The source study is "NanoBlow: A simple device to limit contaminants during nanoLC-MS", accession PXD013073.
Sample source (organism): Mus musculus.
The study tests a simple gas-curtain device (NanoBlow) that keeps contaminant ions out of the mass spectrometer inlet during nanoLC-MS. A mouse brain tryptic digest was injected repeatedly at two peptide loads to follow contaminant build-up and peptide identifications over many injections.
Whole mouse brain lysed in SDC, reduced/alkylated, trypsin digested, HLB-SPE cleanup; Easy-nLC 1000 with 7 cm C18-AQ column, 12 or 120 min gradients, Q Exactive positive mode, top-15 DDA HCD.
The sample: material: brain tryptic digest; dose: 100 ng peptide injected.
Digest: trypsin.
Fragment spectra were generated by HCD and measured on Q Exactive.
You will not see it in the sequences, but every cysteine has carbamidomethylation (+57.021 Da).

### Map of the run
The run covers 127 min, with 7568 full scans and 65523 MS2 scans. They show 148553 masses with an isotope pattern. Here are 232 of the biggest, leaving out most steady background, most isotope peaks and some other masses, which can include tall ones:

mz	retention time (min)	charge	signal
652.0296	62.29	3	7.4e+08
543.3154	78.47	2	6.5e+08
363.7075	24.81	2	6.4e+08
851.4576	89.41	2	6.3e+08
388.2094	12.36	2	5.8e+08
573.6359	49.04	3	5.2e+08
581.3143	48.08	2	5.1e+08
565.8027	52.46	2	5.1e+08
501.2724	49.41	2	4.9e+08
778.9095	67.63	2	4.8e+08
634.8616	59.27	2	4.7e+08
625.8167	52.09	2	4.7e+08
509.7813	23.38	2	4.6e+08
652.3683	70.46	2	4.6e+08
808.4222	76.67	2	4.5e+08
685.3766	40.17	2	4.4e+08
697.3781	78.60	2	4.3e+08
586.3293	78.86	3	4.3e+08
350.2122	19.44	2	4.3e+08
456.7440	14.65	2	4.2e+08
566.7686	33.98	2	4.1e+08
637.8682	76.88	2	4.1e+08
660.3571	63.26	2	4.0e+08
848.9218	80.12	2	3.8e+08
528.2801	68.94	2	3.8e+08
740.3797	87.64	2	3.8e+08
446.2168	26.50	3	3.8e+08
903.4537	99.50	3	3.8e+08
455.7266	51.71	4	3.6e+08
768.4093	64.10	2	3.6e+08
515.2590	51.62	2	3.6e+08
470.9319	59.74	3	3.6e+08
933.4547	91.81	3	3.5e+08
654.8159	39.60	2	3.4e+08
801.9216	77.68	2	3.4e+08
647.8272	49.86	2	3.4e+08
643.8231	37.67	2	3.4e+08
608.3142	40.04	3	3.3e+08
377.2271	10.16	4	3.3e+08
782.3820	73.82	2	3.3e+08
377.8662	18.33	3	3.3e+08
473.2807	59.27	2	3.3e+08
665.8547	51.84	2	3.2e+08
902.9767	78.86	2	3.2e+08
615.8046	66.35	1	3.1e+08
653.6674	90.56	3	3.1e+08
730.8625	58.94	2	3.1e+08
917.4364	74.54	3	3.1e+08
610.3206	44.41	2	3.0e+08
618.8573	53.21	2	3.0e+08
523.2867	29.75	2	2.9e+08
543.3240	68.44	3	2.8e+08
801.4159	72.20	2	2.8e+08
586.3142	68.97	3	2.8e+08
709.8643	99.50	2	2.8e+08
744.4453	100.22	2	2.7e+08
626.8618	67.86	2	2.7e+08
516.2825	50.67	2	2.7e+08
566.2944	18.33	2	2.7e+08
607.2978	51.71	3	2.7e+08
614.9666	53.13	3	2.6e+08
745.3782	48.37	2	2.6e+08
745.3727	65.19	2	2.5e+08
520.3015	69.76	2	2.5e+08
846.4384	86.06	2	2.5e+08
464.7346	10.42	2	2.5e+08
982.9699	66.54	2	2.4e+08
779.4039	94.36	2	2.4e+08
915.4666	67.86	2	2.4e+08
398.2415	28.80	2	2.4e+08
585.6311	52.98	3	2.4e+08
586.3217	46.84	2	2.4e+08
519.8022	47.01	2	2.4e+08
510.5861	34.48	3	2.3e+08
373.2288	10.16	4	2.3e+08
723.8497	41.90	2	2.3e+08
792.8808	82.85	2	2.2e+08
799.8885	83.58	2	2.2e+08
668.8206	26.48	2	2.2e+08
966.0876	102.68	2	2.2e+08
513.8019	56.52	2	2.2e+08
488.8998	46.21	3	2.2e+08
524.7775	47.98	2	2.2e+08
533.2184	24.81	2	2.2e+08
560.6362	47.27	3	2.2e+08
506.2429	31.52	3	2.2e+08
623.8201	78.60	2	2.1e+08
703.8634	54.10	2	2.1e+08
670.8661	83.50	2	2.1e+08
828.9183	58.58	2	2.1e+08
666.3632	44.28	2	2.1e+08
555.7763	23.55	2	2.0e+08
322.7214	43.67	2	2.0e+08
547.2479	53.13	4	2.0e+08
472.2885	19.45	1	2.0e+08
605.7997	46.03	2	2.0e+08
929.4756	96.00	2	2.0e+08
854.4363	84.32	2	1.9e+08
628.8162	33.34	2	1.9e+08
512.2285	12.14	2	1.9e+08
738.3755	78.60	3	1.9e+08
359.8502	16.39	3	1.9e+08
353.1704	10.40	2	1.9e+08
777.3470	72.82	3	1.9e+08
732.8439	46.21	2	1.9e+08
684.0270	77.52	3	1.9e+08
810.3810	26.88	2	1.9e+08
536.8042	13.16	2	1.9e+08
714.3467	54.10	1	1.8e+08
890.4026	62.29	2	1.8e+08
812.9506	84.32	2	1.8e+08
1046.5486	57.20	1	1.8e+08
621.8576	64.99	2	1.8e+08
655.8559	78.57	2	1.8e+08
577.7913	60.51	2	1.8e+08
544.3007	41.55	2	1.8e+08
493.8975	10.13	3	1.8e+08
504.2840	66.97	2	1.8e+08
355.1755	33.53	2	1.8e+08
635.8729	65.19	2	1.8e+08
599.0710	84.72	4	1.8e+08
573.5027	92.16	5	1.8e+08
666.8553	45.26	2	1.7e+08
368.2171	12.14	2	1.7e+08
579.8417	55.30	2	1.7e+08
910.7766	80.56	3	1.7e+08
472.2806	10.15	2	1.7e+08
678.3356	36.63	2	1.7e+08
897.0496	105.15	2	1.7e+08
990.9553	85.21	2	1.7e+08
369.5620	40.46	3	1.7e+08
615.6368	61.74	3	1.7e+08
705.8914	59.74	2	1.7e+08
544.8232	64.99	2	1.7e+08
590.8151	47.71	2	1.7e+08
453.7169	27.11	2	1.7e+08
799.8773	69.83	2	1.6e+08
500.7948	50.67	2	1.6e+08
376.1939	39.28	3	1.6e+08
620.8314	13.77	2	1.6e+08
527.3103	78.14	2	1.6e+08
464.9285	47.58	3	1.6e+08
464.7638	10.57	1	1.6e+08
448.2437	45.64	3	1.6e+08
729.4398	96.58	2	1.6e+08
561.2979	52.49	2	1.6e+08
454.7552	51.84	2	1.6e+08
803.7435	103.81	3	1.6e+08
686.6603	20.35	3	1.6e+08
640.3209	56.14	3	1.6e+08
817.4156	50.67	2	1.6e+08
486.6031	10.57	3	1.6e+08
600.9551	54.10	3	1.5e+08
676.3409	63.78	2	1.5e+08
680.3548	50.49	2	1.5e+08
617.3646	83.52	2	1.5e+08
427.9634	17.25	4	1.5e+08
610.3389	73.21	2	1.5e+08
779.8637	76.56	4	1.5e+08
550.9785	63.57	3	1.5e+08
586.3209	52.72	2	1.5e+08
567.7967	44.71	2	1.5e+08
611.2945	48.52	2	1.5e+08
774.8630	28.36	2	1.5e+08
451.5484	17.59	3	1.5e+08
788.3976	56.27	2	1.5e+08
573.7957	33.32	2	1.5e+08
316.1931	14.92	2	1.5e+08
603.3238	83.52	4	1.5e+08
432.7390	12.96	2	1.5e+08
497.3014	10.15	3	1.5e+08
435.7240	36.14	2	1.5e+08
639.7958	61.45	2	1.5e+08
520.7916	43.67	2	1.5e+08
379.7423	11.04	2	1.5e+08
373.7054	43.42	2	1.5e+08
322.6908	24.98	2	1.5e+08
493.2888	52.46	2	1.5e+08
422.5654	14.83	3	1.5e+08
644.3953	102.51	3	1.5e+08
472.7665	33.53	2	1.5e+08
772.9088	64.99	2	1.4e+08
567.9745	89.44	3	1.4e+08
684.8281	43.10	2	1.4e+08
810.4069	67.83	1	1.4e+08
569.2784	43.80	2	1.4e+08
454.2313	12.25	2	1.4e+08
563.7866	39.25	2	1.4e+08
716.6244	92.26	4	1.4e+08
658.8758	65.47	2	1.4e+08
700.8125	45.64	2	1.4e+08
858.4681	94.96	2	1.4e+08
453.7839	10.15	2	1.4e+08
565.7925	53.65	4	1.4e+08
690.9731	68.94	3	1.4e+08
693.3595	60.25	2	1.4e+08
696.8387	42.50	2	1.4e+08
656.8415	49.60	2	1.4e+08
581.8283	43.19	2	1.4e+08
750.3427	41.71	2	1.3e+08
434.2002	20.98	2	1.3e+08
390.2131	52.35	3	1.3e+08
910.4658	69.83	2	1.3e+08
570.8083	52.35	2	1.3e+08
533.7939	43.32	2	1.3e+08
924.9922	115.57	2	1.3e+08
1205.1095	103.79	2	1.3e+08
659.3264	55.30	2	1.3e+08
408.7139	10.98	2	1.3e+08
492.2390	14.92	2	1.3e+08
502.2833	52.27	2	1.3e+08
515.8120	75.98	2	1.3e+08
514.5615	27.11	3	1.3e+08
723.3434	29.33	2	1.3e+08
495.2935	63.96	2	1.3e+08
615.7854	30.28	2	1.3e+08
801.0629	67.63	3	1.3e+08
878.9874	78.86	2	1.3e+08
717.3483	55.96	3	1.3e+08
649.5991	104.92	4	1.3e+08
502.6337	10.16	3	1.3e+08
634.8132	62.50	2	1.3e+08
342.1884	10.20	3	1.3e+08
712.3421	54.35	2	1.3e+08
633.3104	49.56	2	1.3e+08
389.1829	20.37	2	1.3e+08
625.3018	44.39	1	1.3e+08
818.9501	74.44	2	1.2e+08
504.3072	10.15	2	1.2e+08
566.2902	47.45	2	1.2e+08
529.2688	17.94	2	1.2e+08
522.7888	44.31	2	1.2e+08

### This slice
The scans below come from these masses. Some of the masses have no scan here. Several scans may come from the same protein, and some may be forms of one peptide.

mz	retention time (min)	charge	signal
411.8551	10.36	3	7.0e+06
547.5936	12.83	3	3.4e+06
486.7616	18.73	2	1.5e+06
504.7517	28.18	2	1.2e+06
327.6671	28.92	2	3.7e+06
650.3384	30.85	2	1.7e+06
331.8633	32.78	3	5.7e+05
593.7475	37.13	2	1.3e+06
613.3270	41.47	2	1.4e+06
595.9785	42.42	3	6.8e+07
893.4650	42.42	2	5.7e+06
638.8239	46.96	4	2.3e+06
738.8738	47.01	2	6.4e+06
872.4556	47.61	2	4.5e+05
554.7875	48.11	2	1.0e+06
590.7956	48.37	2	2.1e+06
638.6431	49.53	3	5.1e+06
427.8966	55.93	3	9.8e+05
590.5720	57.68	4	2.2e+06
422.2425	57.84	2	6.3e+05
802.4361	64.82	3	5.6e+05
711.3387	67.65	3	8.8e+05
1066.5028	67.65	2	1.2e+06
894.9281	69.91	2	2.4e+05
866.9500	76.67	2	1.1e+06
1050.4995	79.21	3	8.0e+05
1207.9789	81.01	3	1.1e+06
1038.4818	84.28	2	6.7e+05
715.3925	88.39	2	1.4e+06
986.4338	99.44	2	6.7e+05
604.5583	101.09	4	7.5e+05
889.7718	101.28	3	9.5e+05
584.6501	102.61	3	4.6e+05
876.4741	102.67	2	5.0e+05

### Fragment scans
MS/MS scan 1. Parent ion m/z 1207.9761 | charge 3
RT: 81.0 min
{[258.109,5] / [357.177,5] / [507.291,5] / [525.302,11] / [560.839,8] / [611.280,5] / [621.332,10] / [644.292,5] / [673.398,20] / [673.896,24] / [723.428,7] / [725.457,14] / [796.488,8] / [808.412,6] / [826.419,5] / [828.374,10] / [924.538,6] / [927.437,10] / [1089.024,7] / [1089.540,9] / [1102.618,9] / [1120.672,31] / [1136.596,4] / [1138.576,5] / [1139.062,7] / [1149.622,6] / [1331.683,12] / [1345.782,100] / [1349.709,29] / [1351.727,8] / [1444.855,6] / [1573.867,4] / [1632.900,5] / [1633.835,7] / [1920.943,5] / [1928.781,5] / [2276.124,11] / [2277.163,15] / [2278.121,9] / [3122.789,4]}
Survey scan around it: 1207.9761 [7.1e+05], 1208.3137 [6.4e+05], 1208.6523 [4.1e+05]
Explained peaks: 725.457 y7+, 796.488 y8+ +A, 924.538 y9+ +Q, 1120.672 y11+ +PV, 560.839 y11++, 1345.782 y13+ +PQ, 673.398 y13++, 1444.855 y14+ +V, 1573.867 y15+ +E, 1136.596 y22++, 525.302 b5+, 1349.709 b12+, 1089.024 b20++, 2276.124 b21+ +V, 1138.576 b21++, 507.291 b5-H2O+, 1331.683 b12-H2O+, 808.412 b15-NH3++, 258.109 int QE, 357.177 int QEV, 611.280 int PQEQQ, 621.332 int PQPVQA, 673.896 y13++ isotope
Proposed sequence: EAKPVPQEQQTLPSVSAEQEVPQPVQAPASLLPK with an M+1 precursor [85%]

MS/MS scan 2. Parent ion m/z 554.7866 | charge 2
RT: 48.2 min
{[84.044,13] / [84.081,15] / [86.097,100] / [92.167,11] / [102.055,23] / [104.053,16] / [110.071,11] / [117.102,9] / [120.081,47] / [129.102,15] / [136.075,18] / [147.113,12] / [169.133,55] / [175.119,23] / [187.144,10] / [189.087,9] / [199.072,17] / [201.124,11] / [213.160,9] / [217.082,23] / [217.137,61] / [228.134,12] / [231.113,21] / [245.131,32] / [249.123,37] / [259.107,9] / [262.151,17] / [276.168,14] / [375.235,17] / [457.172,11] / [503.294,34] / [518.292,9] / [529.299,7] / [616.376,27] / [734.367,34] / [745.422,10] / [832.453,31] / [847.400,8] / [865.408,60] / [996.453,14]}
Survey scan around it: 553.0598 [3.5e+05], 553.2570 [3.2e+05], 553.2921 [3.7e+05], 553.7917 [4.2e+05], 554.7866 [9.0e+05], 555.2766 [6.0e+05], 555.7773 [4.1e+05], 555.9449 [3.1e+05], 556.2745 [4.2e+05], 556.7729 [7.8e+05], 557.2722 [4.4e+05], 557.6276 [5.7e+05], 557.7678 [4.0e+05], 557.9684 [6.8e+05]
Explained peaks: 175.119 y1+ +R, 262.151 y2+ +S, 375.235 y3+ +L, 503.294 y4+ +Q, 616.376 y5+ +I, 745.422 y6+ +E, 832.453 y7+ +S, 259.107 b2-H2O+, 102.055 a1+, 249.123 a2+, 189.087 int SE-CO, 199.072 int SE-H2O, 201.124 int LS, 217.082 int SE, 84.044 imm E-H2O, 86.097 imm L/I, 120.081 imm F
Proposed sequence: EFSEIQLSR [99%]

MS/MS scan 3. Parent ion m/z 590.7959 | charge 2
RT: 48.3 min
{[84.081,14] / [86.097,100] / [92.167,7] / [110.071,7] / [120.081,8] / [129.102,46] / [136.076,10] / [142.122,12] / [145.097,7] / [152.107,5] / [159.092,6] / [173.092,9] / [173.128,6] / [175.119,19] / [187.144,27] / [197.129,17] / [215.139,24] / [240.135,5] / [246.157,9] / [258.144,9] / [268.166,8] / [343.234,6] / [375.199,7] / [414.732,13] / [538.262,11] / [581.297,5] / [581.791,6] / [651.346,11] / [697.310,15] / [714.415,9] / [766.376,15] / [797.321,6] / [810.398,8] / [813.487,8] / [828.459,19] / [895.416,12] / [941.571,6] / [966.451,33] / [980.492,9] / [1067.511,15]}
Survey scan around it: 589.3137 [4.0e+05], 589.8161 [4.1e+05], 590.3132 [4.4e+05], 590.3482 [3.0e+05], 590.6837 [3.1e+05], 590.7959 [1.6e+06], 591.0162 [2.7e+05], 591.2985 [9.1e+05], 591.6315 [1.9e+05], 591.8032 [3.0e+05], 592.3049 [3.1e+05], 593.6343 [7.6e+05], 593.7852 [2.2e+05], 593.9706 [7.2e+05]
Explained peaks: 175.119 y1+ +R, 246.157 y2+ +A, 375.199 y3+ +E, 538.262 y4+ +Y, 651.346 y5+ +L, 766.376 y6+ +D, 895.416 y7+ +E, 966.451 y8+ +A, 1067.511 y9+ +T, 215.139 b2+ +LT, 197.129 b2-H2O+, 268.166 b3-H2O+, 187.144 a2+, 581.791 p-H2O++, 145.097 int TA-CO, 173.092 int TA, 86.097 imm L/I, 136.076 imm Y
Proposed sequence: LTAEDLYEAR [99%]

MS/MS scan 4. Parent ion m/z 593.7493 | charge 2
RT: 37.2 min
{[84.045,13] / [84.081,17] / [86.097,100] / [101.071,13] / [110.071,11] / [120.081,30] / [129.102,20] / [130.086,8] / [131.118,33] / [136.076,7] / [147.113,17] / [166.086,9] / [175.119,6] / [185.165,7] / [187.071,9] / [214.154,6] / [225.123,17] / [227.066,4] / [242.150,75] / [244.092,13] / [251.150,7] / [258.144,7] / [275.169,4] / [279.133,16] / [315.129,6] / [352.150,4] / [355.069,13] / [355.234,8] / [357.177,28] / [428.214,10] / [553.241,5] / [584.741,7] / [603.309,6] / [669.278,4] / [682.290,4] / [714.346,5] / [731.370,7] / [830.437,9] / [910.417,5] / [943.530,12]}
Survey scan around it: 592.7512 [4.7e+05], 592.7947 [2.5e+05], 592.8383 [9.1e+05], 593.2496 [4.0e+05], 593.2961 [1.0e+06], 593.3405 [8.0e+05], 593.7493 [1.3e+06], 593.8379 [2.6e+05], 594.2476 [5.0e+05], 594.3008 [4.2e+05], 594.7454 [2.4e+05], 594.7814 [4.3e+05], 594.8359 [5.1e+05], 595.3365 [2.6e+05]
Explained peaks: 147.113 y1+ +K, 275.169 y2+ +Q, 682.290 y5+ +M(ox)ME, 244.092 b2+ +QD, 129.102 y1-H2O+, 130.086 y1-NH3+, 258.144 y2-NH3+, 227.066 b2-NH3+, 101.071 a1+, 584.741 p-H2O++, 84.045 imm E-H2O, 84.081 imm K-NH3, 120.081 imm F
Proposed sequence: QDFNM(ox)MEQK [50%] or QDFNMM(ox)EQK [45%]
Localization is not certain.
Probably co-isolated: LQLVQAGQAEK, charge 2, m/z 592.84; its peaks: 242.150 b2+, 355.234 b3+, 603.309 y6+, 731.370 y7+, 830.437 y8+

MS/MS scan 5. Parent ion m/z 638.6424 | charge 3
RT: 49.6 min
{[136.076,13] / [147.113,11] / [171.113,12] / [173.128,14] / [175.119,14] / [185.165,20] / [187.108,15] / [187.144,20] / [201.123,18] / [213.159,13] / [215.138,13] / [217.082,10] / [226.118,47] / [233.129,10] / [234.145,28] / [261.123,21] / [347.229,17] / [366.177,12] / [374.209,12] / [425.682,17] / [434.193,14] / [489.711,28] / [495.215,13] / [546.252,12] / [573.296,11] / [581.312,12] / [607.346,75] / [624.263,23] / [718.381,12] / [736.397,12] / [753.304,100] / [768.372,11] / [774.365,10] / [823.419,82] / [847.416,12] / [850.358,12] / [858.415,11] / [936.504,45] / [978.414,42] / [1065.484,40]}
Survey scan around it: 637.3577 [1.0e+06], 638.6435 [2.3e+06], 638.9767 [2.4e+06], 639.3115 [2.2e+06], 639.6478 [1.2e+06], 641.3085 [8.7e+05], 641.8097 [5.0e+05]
Explained peaks: 147.113 y1+ +K, 234.145 y2+ +S, 347.229 y3+ +L, 607.346 y5+ +PY, 823.419 y7+ +SE, 936.504 y8+ +L, 581.312 y10++ +PQ, 366.177 b3+ +LDH, 495.215 b4+ +E, 624.263 b5+ +E, 753.304 b6+ +E, 850.358 b7+ +P, 425.682 b7++, 978.414 b8+ +Q, 489.711 b8++, 546.252 b9++ +L, 718.381 y6-H2O+, 201.123 a2+, 217.082 int SE, 226.118 int PQ, 233.129 int PY-CO, 261.123 int PY, 374.209 int PYL, 136.076 imm Y
Proposed sequence: LDHEEEPQLSEPYLSK [99%]

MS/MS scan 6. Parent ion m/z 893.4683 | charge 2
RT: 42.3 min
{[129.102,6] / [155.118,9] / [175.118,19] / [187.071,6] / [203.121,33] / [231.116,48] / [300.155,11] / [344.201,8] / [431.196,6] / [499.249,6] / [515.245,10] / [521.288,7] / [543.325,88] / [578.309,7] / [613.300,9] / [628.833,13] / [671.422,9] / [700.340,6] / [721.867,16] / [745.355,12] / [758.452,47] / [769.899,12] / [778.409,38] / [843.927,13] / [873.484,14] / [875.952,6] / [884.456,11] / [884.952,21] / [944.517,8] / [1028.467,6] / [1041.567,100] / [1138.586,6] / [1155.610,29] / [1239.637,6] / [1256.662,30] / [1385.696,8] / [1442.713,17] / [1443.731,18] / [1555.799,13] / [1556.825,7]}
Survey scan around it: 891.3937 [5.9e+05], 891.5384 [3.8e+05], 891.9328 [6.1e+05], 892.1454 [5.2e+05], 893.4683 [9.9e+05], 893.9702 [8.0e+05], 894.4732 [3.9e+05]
Explained peaks: 175.118 y1+ +R, 543.325 y5+, 671.422 y6+ +K, 758.452 y7+ +S, 873.484 y8+ +D, 944.517 y9+ +A, 1041.567 y10+ +P, 521.288 y10++, 1155.610 y11+ +N, 578.309 y11++, 1256.662 y12+ +T, 628.833 y12++, 1385.696 y13+ +E, 1442.713 y14+ +G, 721.867 y14++, 1555.799 y15+ +L, 778.409 y15++, 843.927 y16++ +M, 231.116 b2+ +VM, 344.201 b3+ +L, 745.355 b7+, 1028.467 b10+ +PAD, 1138.586 y11-NH3+, 1239.637 y12-NH3+, 769.899 y15-NH3++, 613.300 b6-H2O+, 203.121 a2+, 884.456 p-H2O++, 884.952 p-NH3++, 187.071 int GE, 300.155 int LGE, 431.196 int MLGE, 499.249 int PADSK
Proposed sequence: VMLGETNPADSKPGTIR [99%]

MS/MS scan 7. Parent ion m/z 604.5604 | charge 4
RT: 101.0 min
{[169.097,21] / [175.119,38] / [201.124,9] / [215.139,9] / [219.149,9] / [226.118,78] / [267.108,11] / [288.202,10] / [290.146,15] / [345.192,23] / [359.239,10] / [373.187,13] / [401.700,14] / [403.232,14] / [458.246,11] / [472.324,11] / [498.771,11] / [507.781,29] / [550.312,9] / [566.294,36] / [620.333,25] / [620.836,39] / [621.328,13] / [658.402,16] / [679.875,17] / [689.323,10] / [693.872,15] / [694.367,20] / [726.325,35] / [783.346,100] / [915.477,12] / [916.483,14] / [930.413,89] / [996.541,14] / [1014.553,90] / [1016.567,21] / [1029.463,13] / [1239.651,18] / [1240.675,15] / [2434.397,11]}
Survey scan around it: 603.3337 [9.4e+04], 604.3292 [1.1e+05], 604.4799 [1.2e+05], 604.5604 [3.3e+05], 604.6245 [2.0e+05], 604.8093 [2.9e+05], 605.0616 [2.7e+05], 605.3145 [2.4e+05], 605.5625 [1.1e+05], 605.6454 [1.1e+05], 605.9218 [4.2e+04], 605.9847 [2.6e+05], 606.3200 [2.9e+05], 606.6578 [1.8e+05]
Explained peaks: 175.119 y1+ +R, 290.146 y2+ +D, 403.232 y3+ +L, 566.294 y4+ +Y, 726.325 y5+ +C, 783.346 y6+ +G, 930.413 y7+ +F, 267.108 b2+ +EH, 689.323 b5+ +WVH, 401.700 b6++ +I, 915.477 b7+ +L, 458.246 b7++, 1014.553 b8+ +V, 507.781 b8++, 1239.651 b11+ +PAG, 620.333 b11++, 693.872 b12++ +F, 996.541 b8-H2O+, 498.771 b8-H2O++, 169.097 int PA, 226.118 int PAG, 373.187 int PAGF, 916.483 b7+ isotope
Proposed sequence: EHWVHILVPAGFVFGCYLDR [99%]

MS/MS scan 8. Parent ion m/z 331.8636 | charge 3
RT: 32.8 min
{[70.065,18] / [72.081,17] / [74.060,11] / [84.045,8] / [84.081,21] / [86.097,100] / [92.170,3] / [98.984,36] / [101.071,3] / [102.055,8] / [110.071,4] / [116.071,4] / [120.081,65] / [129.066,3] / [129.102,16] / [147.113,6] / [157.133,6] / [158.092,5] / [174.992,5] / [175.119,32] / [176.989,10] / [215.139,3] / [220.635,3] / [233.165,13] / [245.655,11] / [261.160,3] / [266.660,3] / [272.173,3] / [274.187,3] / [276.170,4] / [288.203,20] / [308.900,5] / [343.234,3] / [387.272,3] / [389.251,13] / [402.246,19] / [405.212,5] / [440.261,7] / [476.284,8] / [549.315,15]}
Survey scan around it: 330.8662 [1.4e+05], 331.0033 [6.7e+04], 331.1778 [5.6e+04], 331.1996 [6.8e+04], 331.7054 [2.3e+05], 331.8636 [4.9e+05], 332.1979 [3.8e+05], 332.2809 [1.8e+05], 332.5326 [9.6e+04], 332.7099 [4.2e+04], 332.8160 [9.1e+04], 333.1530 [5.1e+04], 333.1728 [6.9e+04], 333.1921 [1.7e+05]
Explained peaks: 175.119 y1+ +R, 288.203 y2+ +L, 389.251 y3+ +T, 476.284 y4+ +S, 276.170 b2+ +FK, 405.212 b3+ +E, 158.092 y1-NH3+, 215.139 int TL, 74.060 imm T, 84.045 imm E-H2O, 84.081 imm K-NH3, 86.097 imm L/I, 102.055 imm E, 120.081 imm F
Proposed sequence: FKELSTLR [90%]

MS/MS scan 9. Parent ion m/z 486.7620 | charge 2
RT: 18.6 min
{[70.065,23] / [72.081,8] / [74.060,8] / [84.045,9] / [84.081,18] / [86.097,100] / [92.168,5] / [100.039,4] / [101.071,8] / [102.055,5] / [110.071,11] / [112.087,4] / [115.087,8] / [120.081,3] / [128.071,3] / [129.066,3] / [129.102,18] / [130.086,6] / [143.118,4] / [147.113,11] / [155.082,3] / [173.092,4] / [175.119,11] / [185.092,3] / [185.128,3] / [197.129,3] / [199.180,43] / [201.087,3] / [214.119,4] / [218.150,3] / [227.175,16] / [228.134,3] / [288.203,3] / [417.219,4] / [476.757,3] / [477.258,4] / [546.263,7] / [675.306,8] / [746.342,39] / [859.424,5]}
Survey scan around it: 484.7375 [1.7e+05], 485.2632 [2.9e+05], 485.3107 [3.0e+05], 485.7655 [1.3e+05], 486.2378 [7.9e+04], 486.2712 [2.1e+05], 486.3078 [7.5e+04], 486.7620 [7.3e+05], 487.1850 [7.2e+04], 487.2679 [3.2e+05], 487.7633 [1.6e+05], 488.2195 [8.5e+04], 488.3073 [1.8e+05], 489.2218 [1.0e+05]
Explained peaks: 175.119 y1+ +R, 417.219 y3+ +NQ, 546.263 y4+ +E, 675.306 y5+ +E, 746.342 y6+ +A, 859.424 y7+ +L, 227.175 b2+ +LL, 199.180 a2+, 173.092 int AE-CO, 185.128 int LA, 201.087 int AE, 84.045 imm E-H2O, 86.097 imm L/I, 101.071 imm Q, 102.055 imm E, 112.087 imm R-NH3
Proposed sequence: LLAEENQR [99%]

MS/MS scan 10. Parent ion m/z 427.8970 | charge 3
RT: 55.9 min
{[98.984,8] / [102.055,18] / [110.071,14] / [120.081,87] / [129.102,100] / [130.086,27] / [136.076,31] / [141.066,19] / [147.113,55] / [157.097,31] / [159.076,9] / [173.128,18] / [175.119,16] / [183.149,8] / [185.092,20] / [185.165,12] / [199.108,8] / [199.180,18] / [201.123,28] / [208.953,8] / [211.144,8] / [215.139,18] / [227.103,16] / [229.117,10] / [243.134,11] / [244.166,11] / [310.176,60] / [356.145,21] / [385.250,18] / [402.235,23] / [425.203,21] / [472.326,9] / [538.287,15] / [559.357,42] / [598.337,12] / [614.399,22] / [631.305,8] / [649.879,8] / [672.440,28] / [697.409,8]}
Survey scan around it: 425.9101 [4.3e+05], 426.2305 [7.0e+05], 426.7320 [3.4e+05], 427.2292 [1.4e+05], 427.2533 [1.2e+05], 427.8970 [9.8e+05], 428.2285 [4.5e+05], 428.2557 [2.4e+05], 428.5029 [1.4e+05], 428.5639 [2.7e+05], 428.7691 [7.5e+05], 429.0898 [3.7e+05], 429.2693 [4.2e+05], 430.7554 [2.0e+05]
Explained peaks: 147.113 y1+ +K, 310.176 y2+ +Y, 425.203 y3+ +D, 538.287 y4+ +I, 631.305 b5+, 129.102 y1-H2O+, 130.086 y1-NH3+, 356.145 int PEE, 102.055 imm E, 120.081 imm F, 136.076 imm Y
Proposed sequence: FKPEELIDYK [99%]

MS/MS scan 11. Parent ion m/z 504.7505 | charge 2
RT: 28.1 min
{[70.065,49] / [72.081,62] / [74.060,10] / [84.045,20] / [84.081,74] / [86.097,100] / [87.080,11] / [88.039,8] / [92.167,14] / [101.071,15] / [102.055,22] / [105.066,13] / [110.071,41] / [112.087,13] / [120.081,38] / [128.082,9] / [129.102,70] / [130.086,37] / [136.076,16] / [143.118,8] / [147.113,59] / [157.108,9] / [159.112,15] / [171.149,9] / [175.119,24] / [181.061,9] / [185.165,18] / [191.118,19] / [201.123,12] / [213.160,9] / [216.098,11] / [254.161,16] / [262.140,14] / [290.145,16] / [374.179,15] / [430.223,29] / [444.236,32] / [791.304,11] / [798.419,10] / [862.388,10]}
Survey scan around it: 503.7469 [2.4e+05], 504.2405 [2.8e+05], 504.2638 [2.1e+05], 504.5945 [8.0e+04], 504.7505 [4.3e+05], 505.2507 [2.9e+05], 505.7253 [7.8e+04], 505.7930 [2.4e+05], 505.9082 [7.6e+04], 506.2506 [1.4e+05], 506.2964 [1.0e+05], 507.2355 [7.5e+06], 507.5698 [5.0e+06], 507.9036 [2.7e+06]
Explained peaks: none
Proposed sequence: unidentified

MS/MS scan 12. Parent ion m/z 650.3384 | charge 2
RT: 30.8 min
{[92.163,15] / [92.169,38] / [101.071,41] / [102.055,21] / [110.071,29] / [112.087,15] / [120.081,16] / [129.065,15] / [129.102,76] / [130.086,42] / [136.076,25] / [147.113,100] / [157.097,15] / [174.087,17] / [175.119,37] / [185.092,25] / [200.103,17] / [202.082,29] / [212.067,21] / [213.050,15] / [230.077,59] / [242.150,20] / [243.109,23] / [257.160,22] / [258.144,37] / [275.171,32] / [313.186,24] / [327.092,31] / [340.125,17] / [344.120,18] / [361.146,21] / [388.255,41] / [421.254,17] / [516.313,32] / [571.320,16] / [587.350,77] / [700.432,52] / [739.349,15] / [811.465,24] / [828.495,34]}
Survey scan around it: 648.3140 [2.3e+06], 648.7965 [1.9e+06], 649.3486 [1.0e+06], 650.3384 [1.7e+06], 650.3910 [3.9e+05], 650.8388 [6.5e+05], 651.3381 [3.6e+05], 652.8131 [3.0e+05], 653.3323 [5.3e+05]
Explained peaks: 147.113 y1+ +K, 275.171 y2+ +Q, 388.255 y3+ +L, 516.313 y4+ +Q, 587.350 y5+ +A, 700.432 y6+ +L, 828.495 y7+ +Q, 230.077 b2+ +N(deam)N, 344.120 b3+ +N, 129.102 y1-H2O+, 130.086 y1-NH3+, 257.160 y2-H2O+, 258.144 y2-NH3+, 811.465 y7-NH3+, 212.067 b2-H2O+, 213.050 b2-NH3+, 327.092 b3-NH3+, 202.082 a2+, 200.103 int AQ, 242.150 int QL, 243.109 int NQ, 313.186 int QLA, 101.071 imm Q
Proposed sequence: N(deam)NNQQLAQLQK [65%] or NN(deam)NQQLAQLQK [30%]
Localization is not certain.

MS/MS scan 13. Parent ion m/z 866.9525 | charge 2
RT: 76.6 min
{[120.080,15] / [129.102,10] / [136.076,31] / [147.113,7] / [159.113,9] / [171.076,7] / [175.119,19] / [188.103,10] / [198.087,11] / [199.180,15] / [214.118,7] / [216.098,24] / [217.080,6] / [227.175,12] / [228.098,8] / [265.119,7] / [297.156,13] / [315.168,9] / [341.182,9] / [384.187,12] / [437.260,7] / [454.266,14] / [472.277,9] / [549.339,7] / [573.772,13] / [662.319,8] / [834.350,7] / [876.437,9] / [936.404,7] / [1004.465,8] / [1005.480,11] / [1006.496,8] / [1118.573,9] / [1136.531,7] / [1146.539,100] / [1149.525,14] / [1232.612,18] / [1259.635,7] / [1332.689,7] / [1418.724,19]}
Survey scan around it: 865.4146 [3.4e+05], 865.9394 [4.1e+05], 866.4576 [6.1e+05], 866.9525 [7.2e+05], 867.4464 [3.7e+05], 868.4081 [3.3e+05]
Explained peaks: 147.113 y1+ +K, 662.319 y5+, 876.437 y7+ +LT, 1005.480 y8+ +E, 1118.573 y9+ +L, 1232.612 y10+ +N, 1418.724 y12+ +SV, 216.098 b2+ +NT, 315.168 b3+ +V, 129.102 y1-H2O+, 198.087 b2-H2O+, 297.156 b3-H2O+, 384.187 b4-H2O+, 188.103 a2+
Proposed sequence: NTVSVNLELTAEEWK [90%]

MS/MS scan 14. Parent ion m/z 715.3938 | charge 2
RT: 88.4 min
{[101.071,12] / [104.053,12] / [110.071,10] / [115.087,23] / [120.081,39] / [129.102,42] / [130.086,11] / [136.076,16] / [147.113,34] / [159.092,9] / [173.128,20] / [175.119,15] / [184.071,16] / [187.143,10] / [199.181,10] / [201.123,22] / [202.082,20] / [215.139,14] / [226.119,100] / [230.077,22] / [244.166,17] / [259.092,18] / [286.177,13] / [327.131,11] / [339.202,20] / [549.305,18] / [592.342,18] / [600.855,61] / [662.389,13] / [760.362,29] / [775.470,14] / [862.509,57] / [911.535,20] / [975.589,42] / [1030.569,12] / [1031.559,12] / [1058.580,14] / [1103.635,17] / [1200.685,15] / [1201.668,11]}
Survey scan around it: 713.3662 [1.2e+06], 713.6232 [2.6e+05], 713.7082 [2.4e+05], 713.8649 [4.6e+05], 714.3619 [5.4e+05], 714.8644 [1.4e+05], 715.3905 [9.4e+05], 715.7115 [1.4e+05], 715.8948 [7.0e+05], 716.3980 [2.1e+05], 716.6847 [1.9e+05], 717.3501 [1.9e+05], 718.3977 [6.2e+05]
Explained peaks: 147.113 y1+ +K, 549.305 y5+, 662.389 y6+ +I, 775.470 y7+ +L, 862.509 y8+ +S, 975.589 y9+ +L, 1103.635 y10+ +Q, 1200.685 y11+ +P, 600.855 y11++, 230.077 b2+ +ND, 327.131 b3+ +P, 129.102 y1-H2O+, 130.086 y1-NH3+, 592.342 y11-NH3++, 202.082 a2+, 173.128 int LS-CO, 201.123 int LS, 226.119 int PQ, 339.202 int PQL, 101.071 imm Q, 104.053 imm M
Proposed sequence: NDPQLSLISAMIK [99%]

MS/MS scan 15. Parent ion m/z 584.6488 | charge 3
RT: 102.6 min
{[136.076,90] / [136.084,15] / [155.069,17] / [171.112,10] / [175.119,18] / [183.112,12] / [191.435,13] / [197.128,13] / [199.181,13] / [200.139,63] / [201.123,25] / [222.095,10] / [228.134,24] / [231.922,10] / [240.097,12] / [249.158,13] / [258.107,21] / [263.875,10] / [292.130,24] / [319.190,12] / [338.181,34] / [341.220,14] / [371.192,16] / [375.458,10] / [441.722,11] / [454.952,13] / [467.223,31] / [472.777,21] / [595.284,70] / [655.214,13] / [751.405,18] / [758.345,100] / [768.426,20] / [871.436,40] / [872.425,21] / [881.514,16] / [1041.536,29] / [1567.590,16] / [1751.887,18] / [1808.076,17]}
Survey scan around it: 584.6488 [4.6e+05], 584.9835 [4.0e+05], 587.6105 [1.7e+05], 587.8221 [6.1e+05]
Explained peaks: 175.119 y1+ +R, 338.181 y2+ +Y, 467.223 y3+ +E, 595.284 y4+ +Q, 758.345 y5+ +Y, 871.436 y6+ +L, 1041.536 y8+ +GL, 228.134 b2+ +NL, 341.220 b3+ +I, 768.426 b7+, 881.514 b8+ +L, 751.405 b7-NH3+, 200.139 a2+, 171.112 int IG, 240.097 int EQ-H2O, 258.107 int EQ, 292.130 int YQ, 371.192 int IEQ, 136.076 imm Y
Proposed sequence: NLIEQIGLLYQEYR [99%]

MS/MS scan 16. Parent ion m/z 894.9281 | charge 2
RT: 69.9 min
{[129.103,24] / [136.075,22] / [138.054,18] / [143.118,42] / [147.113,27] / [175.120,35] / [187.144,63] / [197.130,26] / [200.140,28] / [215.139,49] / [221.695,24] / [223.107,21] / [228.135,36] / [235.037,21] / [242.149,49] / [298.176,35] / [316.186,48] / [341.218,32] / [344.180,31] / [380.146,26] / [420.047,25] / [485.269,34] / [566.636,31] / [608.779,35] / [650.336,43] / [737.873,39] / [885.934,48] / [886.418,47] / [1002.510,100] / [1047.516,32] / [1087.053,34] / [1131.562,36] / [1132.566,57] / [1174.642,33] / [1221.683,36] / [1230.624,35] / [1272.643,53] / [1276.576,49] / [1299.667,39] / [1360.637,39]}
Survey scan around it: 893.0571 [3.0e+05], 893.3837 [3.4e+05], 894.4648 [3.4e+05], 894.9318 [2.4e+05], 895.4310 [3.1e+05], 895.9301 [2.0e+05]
Explained peaks: none
Proposed sequence: unknown

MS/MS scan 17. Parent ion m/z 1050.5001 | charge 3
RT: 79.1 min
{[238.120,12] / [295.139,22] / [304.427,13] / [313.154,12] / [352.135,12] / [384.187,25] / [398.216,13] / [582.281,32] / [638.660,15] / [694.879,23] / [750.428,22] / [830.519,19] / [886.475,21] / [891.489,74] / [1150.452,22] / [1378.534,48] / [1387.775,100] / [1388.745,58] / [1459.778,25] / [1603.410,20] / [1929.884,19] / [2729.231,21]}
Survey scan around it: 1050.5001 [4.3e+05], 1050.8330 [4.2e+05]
Explained peaks: 582.281 y5+, 891.489 y8+ +PLV, 1388.745 y13+, 694.879 y13++, 1459.778 y14+ +A, 886.475 y17++ +PSQ, 1150.452 b11+, 1378.534 b13+ +LD, 295.139 int PSQ-H2O, 313.154 int PSQ, 384.187 int PSQA
Proposed sequence: TPSSMENDSSNLDPSQAPSLAQ(deam)PLVFSNSK [55%]

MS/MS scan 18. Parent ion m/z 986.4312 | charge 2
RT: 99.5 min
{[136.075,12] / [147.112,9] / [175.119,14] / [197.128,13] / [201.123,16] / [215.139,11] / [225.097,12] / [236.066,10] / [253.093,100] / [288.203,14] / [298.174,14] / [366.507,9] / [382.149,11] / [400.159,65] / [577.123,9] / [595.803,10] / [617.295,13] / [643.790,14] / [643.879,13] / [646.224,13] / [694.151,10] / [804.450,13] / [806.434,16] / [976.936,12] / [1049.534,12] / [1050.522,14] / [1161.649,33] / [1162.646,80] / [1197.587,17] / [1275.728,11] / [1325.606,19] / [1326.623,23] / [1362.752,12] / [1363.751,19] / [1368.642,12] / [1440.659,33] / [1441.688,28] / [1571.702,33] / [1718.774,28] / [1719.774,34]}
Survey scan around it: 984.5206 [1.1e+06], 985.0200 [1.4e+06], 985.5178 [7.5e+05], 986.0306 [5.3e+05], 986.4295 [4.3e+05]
Explained peaks: 175.119 y1+ +R, 288.203 y2+ +I, 1049.534 y8+, 1440.659 y11+ +DEF, 1571.702 y12+ +M, 1718.774 y13+ +F, 253.093 b2+ +DH, 400.159 b3+ +F, 646.224 b5+ +MD, 382.149 b3-H2O+, 225.097 a2+, 976.936 p-H2O++, 1719.774 y13+ isotope
Proposed sequence: DHFMDEFFEQVEEIR with an M+1 precursor [75%] or DHFMDEFFEQ(deam)VEEIR [10%]
A deamidated peptide is hard to tell from a heavier isotope of the unmodified one.

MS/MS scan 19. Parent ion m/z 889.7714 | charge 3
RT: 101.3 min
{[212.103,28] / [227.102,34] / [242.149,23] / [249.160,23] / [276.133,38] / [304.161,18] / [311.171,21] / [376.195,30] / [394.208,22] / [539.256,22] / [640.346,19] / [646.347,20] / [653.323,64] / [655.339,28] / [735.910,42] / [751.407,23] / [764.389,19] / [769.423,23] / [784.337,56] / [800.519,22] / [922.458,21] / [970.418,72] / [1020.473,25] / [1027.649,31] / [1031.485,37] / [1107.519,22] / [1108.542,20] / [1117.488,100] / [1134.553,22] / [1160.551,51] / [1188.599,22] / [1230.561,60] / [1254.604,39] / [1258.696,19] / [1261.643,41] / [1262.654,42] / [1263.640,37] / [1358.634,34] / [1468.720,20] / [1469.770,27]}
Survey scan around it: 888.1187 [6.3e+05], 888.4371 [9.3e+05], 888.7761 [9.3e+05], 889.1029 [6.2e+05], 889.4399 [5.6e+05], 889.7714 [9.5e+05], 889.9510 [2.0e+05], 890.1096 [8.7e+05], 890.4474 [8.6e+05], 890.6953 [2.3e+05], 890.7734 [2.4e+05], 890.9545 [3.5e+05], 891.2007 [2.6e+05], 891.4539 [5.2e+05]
Explained peaks: 376.195 y3+ +NSR, 539.256 y4+ +Y, 784.337 y6+ +NM, 970.418 y7+ +W, 1117.488 y8+ +F, 1230.561 y9+ +L, 1358.634 y10+ +Q, 769.423 b7+, 653.323 b6-NH3+, 751.407 b7-H2O+
Proposed sequence: QQISNVVNQANLQLFWNMYNSR [90%]

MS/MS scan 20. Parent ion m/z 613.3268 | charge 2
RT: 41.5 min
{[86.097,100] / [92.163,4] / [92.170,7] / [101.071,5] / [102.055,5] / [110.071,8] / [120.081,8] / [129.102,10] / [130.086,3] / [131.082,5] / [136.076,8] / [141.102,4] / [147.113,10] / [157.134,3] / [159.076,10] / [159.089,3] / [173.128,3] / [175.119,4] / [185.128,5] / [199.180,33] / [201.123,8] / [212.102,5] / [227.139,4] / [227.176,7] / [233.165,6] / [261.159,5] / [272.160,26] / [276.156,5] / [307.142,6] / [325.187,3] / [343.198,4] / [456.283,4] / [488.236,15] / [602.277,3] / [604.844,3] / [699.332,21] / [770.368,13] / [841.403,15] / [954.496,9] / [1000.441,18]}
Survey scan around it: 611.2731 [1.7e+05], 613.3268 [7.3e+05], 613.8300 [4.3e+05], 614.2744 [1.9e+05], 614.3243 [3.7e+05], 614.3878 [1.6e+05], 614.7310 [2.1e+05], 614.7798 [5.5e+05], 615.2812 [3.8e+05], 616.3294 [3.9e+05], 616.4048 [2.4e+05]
Explained peaks: 147.113 y1+ +K, 276.156 y2+ +E, 488.236 y4+ +PD, 602.277 y5+ +N, 699.332 y6+ +P, 770.368 y7+ +A, 841.403 y8+ +A, 954.496 y9+ +L, 159.076 b2+ +SA, 272.160 b3+ +I, 456.283 b5+ +LA, 129.102 y1-H2O+, 130.086 y1-NH3+, 131.082 a2+, 157.134 int AI-CO, 185.128 int AI, 199.180 int IL-CO, 212.102 int PN, 227.176 int IL, 86.097 imm L/I, 102.055 imm E
Proposed sequence: SAILAAPNPDEK [99%]

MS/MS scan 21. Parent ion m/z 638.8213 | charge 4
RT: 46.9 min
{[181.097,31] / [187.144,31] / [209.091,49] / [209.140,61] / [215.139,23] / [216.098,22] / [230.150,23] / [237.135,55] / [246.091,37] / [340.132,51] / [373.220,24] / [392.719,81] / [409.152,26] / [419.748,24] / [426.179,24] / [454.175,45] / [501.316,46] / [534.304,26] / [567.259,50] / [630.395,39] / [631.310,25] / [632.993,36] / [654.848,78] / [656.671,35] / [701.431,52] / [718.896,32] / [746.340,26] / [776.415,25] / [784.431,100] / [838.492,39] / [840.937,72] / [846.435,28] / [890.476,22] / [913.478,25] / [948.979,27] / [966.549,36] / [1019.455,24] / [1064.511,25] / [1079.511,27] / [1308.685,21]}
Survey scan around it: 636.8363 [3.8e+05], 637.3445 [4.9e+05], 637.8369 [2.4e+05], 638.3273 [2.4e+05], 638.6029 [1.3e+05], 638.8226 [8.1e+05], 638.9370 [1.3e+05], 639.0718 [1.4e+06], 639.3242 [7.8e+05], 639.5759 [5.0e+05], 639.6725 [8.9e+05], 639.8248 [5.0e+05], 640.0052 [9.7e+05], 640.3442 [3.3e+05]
Explained peaks: 373.220 y3+ +PTR, 501.316 y4+ +K, 784.431 y7+ +PAD, 392.719 y7++, 913.478 y8+ +E, 1308.685 y12+, 654.848 y12++, 718.896 y13++ +K, 948.979 y17++, 632.993 y17+++, 656.671 y18+++ +A, 209.091 b2-H2O+, 340.132 b3-H2O+, 454.175 b4-H2O+, 567.259 b5-H2O+, 216.098 int SQ, 246.091 int MN
Proposed sequence: EPMNLASQMNKPGIQEPADKPTR [90%]
Probably co-isolated: HVEDGNVTVQHAALSALR, charge 3, m/z 639.67; its peaks: 237.135 b2+, 630.395 y6+, 701.431 y7+, 838.492 y8+, 966.549 y9+, 1079.511 b10+

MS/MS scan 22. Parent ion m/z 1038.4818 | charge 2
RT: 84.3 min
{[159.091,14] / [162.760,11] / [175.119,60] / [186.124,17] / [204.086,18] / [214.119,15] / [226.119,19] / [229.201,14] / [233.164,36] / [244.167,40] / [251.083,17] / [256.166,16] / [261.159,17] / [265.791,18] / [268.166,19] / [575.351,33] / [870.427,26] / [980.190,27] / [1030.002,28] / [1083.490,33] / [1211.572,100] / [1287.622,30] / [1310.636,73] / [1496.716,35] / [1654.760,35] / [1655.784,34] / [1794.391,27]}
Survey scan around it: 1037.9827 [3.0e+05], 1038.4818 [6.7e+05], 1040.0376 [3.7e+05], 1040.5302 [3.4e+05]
Explained peaks: 175.119 y1+ +R, 575.351 y5+, 1211.572 y10+, 1310.636 y11+ +V, 1496.716 y13+ +DA, 1654.760 y15+ +SA, 261.159 b2+ +LF, 233.164 a2+
Proposed sequence: LFCSADAVCFDVDSTVIR with an M+1 precursor [90%]

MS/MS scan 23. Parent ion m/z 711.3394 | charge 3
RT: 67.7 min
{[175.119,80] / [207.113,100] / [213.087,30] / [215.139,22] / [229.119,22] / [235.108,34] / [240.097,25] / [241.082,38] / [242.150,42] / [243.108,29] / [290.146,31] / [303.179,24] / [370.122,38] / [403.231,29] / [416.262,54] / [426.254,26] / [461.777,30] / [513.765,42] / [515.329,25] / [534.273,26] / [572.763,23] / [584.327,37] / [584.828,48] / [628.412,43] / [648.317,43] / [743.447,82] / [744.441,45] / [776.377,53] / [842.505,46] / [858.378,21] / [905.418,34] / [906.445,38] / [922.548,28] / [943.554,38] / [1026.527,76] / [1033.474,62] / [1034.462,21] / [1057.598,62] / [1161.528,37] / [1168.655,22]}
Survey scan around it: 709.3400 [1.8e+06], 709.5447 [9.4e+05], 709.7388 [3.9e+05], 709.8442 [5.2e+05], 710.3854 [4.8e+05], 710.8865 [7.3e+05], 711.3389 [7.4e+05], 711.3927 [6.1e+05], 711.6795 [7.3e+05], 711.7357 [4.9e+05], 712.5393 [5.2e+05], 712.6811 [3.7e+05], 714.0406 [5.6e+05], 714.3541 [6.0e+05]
Explained peaks: 175.119 y1+ +R, 290.146 y2+ +D, 403.231 y3+ +L, 534.273 y4+ +M, 648.317 y5+ +N, 776.377 y6+ +Q, 905.418 y7+ +E, 1033.474 y8+ +Q, 1161.528 y9+ +Q, 858.378 b7+, 572.763 y9-NH3++, 241.082 b2-H2O+, 370.122 b3-H2O+
Proposed sequence: EEELQQTLQQEQNMLDR [99%]

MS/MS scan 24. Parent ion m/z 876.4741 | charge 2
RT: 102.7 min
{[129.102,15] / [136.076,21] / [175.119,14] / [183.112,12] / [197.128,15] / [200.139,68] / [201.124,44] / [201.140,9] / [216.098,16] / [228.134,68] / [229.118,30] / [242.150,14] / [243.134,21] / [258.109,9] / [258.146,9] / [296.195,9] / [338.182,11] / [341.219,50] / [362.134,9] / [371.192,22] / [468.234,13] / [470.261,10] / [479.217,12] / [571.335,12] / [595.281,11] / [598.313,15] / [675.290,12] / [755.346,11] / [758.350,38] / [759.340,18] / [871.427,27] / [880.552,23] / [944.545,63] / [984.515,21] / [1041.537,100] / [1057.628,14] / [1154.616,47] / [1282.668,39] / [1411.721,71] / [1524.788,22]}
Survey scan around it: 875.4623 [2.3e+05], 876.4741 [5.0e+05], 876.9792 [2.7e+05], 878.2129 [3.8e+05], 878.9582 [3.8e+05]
Same neutral mass as scan 15, at another charge and at about the same time. Shared peaks include that scan's b2+, b3+, y1+, y2+, y4+, y5+, y6+ and y8+.
Explained peaks: 175.119 y1+ +R, 338.182 y2+ +Y, 595.281 y4+ +QE, 758.350 y5+ +Y, 871.427 y6+ +L, 984.515 y7+ +L, 1041.537 y8+ +G, 1154.616 y9+ +I, 1282.668 y10+ +Q, 1411.721 y11+ +E, 1524.788 y12+ +I, 228.134 b2+ +NL, 341.219 b3+ +I, 470.261 b4+ +E, 598.313 b5+ +Q, 200.139 a2+, 242.150 int QI, 243.134 int IE, 258.109 int EQ, 371.192 int IEQ, 136.076 imm Y
Proposed sequence: NLIEQIGLLYQEYR [99%]

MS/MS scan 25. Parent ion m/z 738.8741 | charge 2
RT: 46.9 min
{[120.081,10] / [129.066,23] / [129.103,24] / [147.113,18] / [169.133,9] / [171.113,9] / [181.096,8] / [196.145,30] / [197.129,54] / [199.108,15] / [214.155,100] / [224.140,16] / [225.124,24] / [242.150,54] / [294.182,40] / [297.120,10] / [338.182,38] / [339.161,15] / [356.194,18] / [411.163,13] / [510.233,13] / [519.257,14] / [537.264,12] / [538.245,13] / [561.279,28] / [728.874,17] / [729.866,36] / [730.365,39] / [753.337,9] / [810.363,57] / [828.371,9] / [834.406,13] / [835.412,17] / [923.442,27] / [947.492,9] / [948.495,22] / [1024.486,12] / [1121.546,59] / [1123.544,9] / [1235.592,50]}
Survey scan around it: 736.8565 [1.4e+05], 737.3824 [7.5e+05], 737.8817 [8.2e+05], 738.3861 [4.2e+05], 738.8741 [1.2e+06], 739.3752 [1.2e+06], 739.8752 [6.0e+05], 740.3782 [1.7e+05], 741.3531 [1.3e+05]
Explained peaks: 147.113 y1+ +K, 294.182 y2+ +F, 538.245 y4+ +ED, 753.337 y6+ +SQ, 810.363 y7+ +G, 923.442 y8+ +L, 1024.486 y9+ +T, 1121.546 y10+ +P, 561.279 y10++, 1235.592 y11+ +N, 242.150 b2+ +QI, 356.194 b3+ +N, 129.103 y1-H2O+, 224.140 b2-H2O+, 225.124 b2-NH3+, 338.182 b3-H2O+, 339.161 b3-NH3+, 537.264 b5-NH3+, 214.155 a2+, 729.866 p-H2O++, 730.365 p-NH3++, 171.113 int LG, 181.096 int PT-H2O, 199.108 int PT, 120.081 imm F
Proposed sequence: QINPTLGSQEDFK [99%]

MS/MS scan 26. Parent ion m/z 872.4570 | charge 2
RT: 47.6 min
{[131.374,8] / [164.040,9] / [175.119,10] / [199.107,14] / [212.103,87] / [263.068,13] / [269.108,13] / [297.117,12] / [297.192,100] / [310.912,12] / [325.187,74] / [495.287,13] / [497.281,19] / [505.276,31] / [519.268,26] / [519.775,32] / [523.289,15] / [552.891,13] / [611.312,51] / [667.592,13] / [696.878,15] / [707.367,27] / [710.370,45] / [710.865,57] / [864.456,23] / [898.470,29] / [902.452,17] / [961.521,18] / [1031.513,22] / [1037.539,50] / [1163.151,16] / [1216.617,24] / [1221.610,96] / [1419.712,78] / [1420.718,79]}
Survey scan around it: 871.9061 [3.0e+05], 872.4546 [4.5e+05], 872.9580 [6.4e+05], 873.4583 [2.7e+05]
Explained peaks: 175.119 y1+ +R, 497.281 y5+, 1037.539 y11+, 519.268 y11++, 1221.610 y13+ +PS, 611.312 y13++, 1419.712 y15+ +PT, 710.370 y15++, 212.103 b3+ +PGG, 325.187 b4+ +L, 523.289 b6+ +PT, 707.367 b8+ +PS, 505.276 b6-H2O+, 297.192 a4+, 199.107 int PT, 519.775 y11++ isotope, 710.865 y15++ isotope, 1420.718 y15+ isotope
Proposed sequence: PGGLPTPSPGPTTSPGPAR [90%]

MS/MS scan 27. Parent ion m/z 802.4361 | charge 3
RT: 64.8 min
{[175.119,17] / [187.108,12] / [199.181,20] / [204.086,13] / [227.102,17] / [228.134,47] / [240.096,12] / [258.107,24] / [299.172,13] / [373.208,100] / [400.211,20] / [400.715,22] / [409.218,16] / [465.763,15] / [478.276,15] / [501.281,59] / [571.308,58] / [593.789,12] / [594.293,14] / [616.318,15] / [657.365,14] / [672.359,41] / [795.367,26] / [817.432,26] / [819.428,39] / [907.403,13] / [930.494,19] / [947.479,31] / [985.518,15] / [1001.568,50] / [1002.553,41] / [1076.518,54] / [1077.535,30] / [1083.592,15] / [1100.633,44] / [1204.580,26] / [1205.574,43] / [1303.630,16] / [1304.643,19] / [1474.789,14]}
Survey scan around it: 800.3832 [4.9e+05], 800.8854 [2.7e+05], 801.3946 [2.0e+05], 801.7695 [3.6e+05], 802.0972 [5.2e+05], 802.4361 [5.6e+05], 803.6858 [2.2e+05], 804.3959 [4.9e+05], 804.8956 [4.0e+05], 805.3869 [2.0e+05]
Explained peaks: 373.208 y3+ +PEK, 187.108 y3++, 571.308 y5+ +PT, 672.359 y6+ +T, 819.428 y7+ +F, 947.479 y8+ +Q, 1076.518 y9+ +E, 1204.580 y10+ +Q, 1303.630 y11+ +V, 593.789 y10-H2O++, 594.293 y10-NH3++, 1304.643 y11+ isotope
Proposed sequence: (pyro)-QVIRPNQIAVVQEQFTPTPEK [90%]

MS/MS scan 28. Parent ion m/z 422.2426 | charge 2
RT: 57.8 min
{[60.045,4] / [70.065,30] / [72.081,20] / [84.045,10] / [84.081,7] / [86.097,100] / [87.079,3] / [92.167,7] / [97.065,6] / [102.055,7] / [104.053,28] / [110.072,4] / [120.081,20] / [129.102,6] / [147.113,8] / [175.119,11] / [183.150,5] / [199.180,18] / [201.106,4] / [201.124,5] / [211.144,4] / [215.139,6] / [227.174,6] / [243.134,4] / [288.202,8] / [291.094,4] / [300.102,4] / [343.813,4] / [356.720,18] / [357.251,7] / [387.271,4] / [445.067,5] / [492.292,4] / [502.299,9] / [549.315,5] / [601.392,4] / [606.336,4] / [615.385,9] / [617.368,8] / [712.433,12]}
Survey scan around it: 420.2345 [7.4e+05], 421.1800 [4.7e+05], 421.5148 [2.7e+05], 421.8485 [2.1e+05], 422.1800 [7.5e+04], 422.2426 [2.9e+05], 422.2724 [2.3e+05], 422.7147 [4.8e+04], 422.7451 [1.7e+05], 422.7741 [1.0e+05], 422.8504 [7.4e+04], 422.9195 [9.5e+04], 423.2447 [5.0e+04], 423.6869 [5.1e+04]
Explained peaks: 175.119 y1+ +R, 288.202 y2+ +L, 387.271 y3+ +V, 502.299 y4+ +D, 615.385 y5+ +L, 712.433 y6+ +P, 356.720 y6++, 201.106 a2+, 183.150 int PL-CO, 211.144 int PL, 70.065 imm P, 72.081 imm V, 86.097 imm L/I, 104.053 imm M
Proposed sequence: MPLDVLR [99%]

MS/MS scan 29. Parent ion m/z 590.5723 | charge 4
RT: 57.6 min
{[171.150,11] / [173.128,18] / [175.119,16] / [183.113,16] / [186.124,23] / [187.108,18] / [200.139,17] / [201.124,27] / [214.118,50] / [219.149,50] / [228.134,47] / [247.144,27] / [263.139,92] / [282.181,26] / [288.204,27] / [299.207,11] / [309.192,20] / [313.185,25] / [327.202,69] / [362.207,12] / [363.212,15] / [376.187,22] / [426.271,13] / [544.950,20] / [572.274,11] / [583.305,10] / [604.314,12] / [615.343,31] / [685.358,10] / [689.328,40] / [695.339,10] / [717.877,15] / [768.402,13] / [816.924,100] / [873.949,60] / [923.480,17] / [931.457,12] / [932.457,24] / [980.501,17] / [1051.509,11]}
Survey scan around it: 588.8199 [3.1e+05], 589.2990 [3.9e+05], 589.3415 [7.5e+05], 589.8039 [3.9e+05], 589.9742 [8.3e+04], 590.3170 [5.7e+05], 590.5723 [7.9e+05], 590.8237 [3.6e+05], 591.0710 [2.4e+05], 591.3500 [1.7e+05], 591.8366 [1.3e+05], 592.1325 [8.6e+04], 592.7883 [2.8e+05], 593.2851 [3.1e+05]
Explained peaks: none
Proposed sequence: no confident match

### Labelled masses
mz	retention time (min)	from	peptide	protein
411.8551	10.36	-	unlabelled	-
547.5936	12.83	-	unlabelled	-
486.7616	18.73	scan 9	LLAEENQR	Plec
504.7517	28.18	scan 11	unlabelled	-
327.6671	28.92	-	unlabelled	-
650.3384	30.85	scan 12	N(deam)NNQQLAQLQK (site uncertain)	Nckap1
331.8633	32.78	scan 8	FKELSTLR	Sptan1
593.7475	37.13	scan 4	QDFNM(ox)MEQK (site uncertain)	Add1
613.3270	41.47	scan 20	SAILAAPNPDEK	Stx1b
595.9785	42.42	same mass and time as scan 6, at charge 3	VMLGETNPADSKPGTIR	Nme1nme2 (or a close relative)
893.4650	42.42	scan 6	VMLGETNPADSKPGTIR	Nme1nme2 (or a close relative)
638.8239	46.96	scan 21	EPMNLASQMNKPGIQEPADKPTR	Scai
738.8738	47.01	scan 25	QINPTLGSQEDFK	Slc3a2
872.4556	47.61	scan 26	PGGLPTPSPGPTTSPGPAR	Ttc9b
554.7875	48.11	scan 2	EFSEIQLSR	Mthfd1l
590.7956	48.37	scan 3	LTAEDLYEAR	Plec
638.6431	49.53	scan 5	LDHEEEPQLSEPYLSK	Gdap1l1
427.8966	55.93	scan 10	FKPEELIDYK	Nme1nme2
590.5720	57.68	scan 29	unlabelled	-
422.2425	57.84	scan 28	MPLDVLR	Rab12
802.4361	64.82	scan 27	(pyro)-QVIRPNQIAVVQEQFTPTPEK	a variant or close relative of Clybl
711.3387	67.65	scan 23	EEELQQTLQQEQNMLDR	Plec
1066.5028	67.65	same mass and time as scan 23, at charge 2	EEELQQTLQQEQNMLDR	Plec
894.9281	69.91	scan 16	unlabelled	-
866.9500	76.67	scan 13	NTVSVNLELTAEEWK	Kif5c
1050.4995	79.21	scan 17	TPSSMENDSSNLDPSQAPSLAQ(deam)PLVFSNSK (uncertain)	Ubap2l, if the peptide is right
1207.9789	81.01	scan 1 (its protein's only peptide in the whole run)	EAKPVPQEQQTLPSVSAEQEVPQPVQAPASLLPK with an M+1 precursor	Uncharacterized protein C1orf198 homolog (Q8C3W1) (rests on one peptide)
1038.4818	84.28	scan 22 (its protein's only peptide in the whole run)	LFCSADAVCFDVDSTVIR with an M+1 precursor	Psph (rests on one peptide)
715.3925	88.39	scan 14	NDPQLSLISAMIK	Stam
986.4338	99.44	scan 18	DHFMDEFFEQVEEIR with an M+1 precursor (uncertain)	Stx1b
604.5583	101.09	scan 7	EHWVHILVPAGFVFGCYLDR	Ndufb1
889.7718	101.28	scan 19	QQISNVVNQANLQLFWNMYNSR	Ndrg4
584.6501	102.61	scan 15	NLIEQIGLLYQEYR	Ngef
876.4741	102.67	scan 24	NLIEQIGLLYQEYR	Ngef

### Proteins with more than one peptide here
- Scans 3, 9 and 23: 3 peptides of Plectin (Plec, Q9QXS1). These scans cover residues 2207-2223, 2731-2738 and 3791-3800 of its 4691 residues.
- Scans 6 and 10: 2 peptides of Nucleoside diphosphate kinase (Nme1nme2, E9PZF0). These scans cover residues 89-105 and 249-258 of its 267 residues. 1 of the peptides could also come from a close relative.
- Scans 18 and 20: 2 peptides of Syntaxin-1B (Stx1b, P61264). These scans cover residues 26-40 and 58-69 of its 288 residues.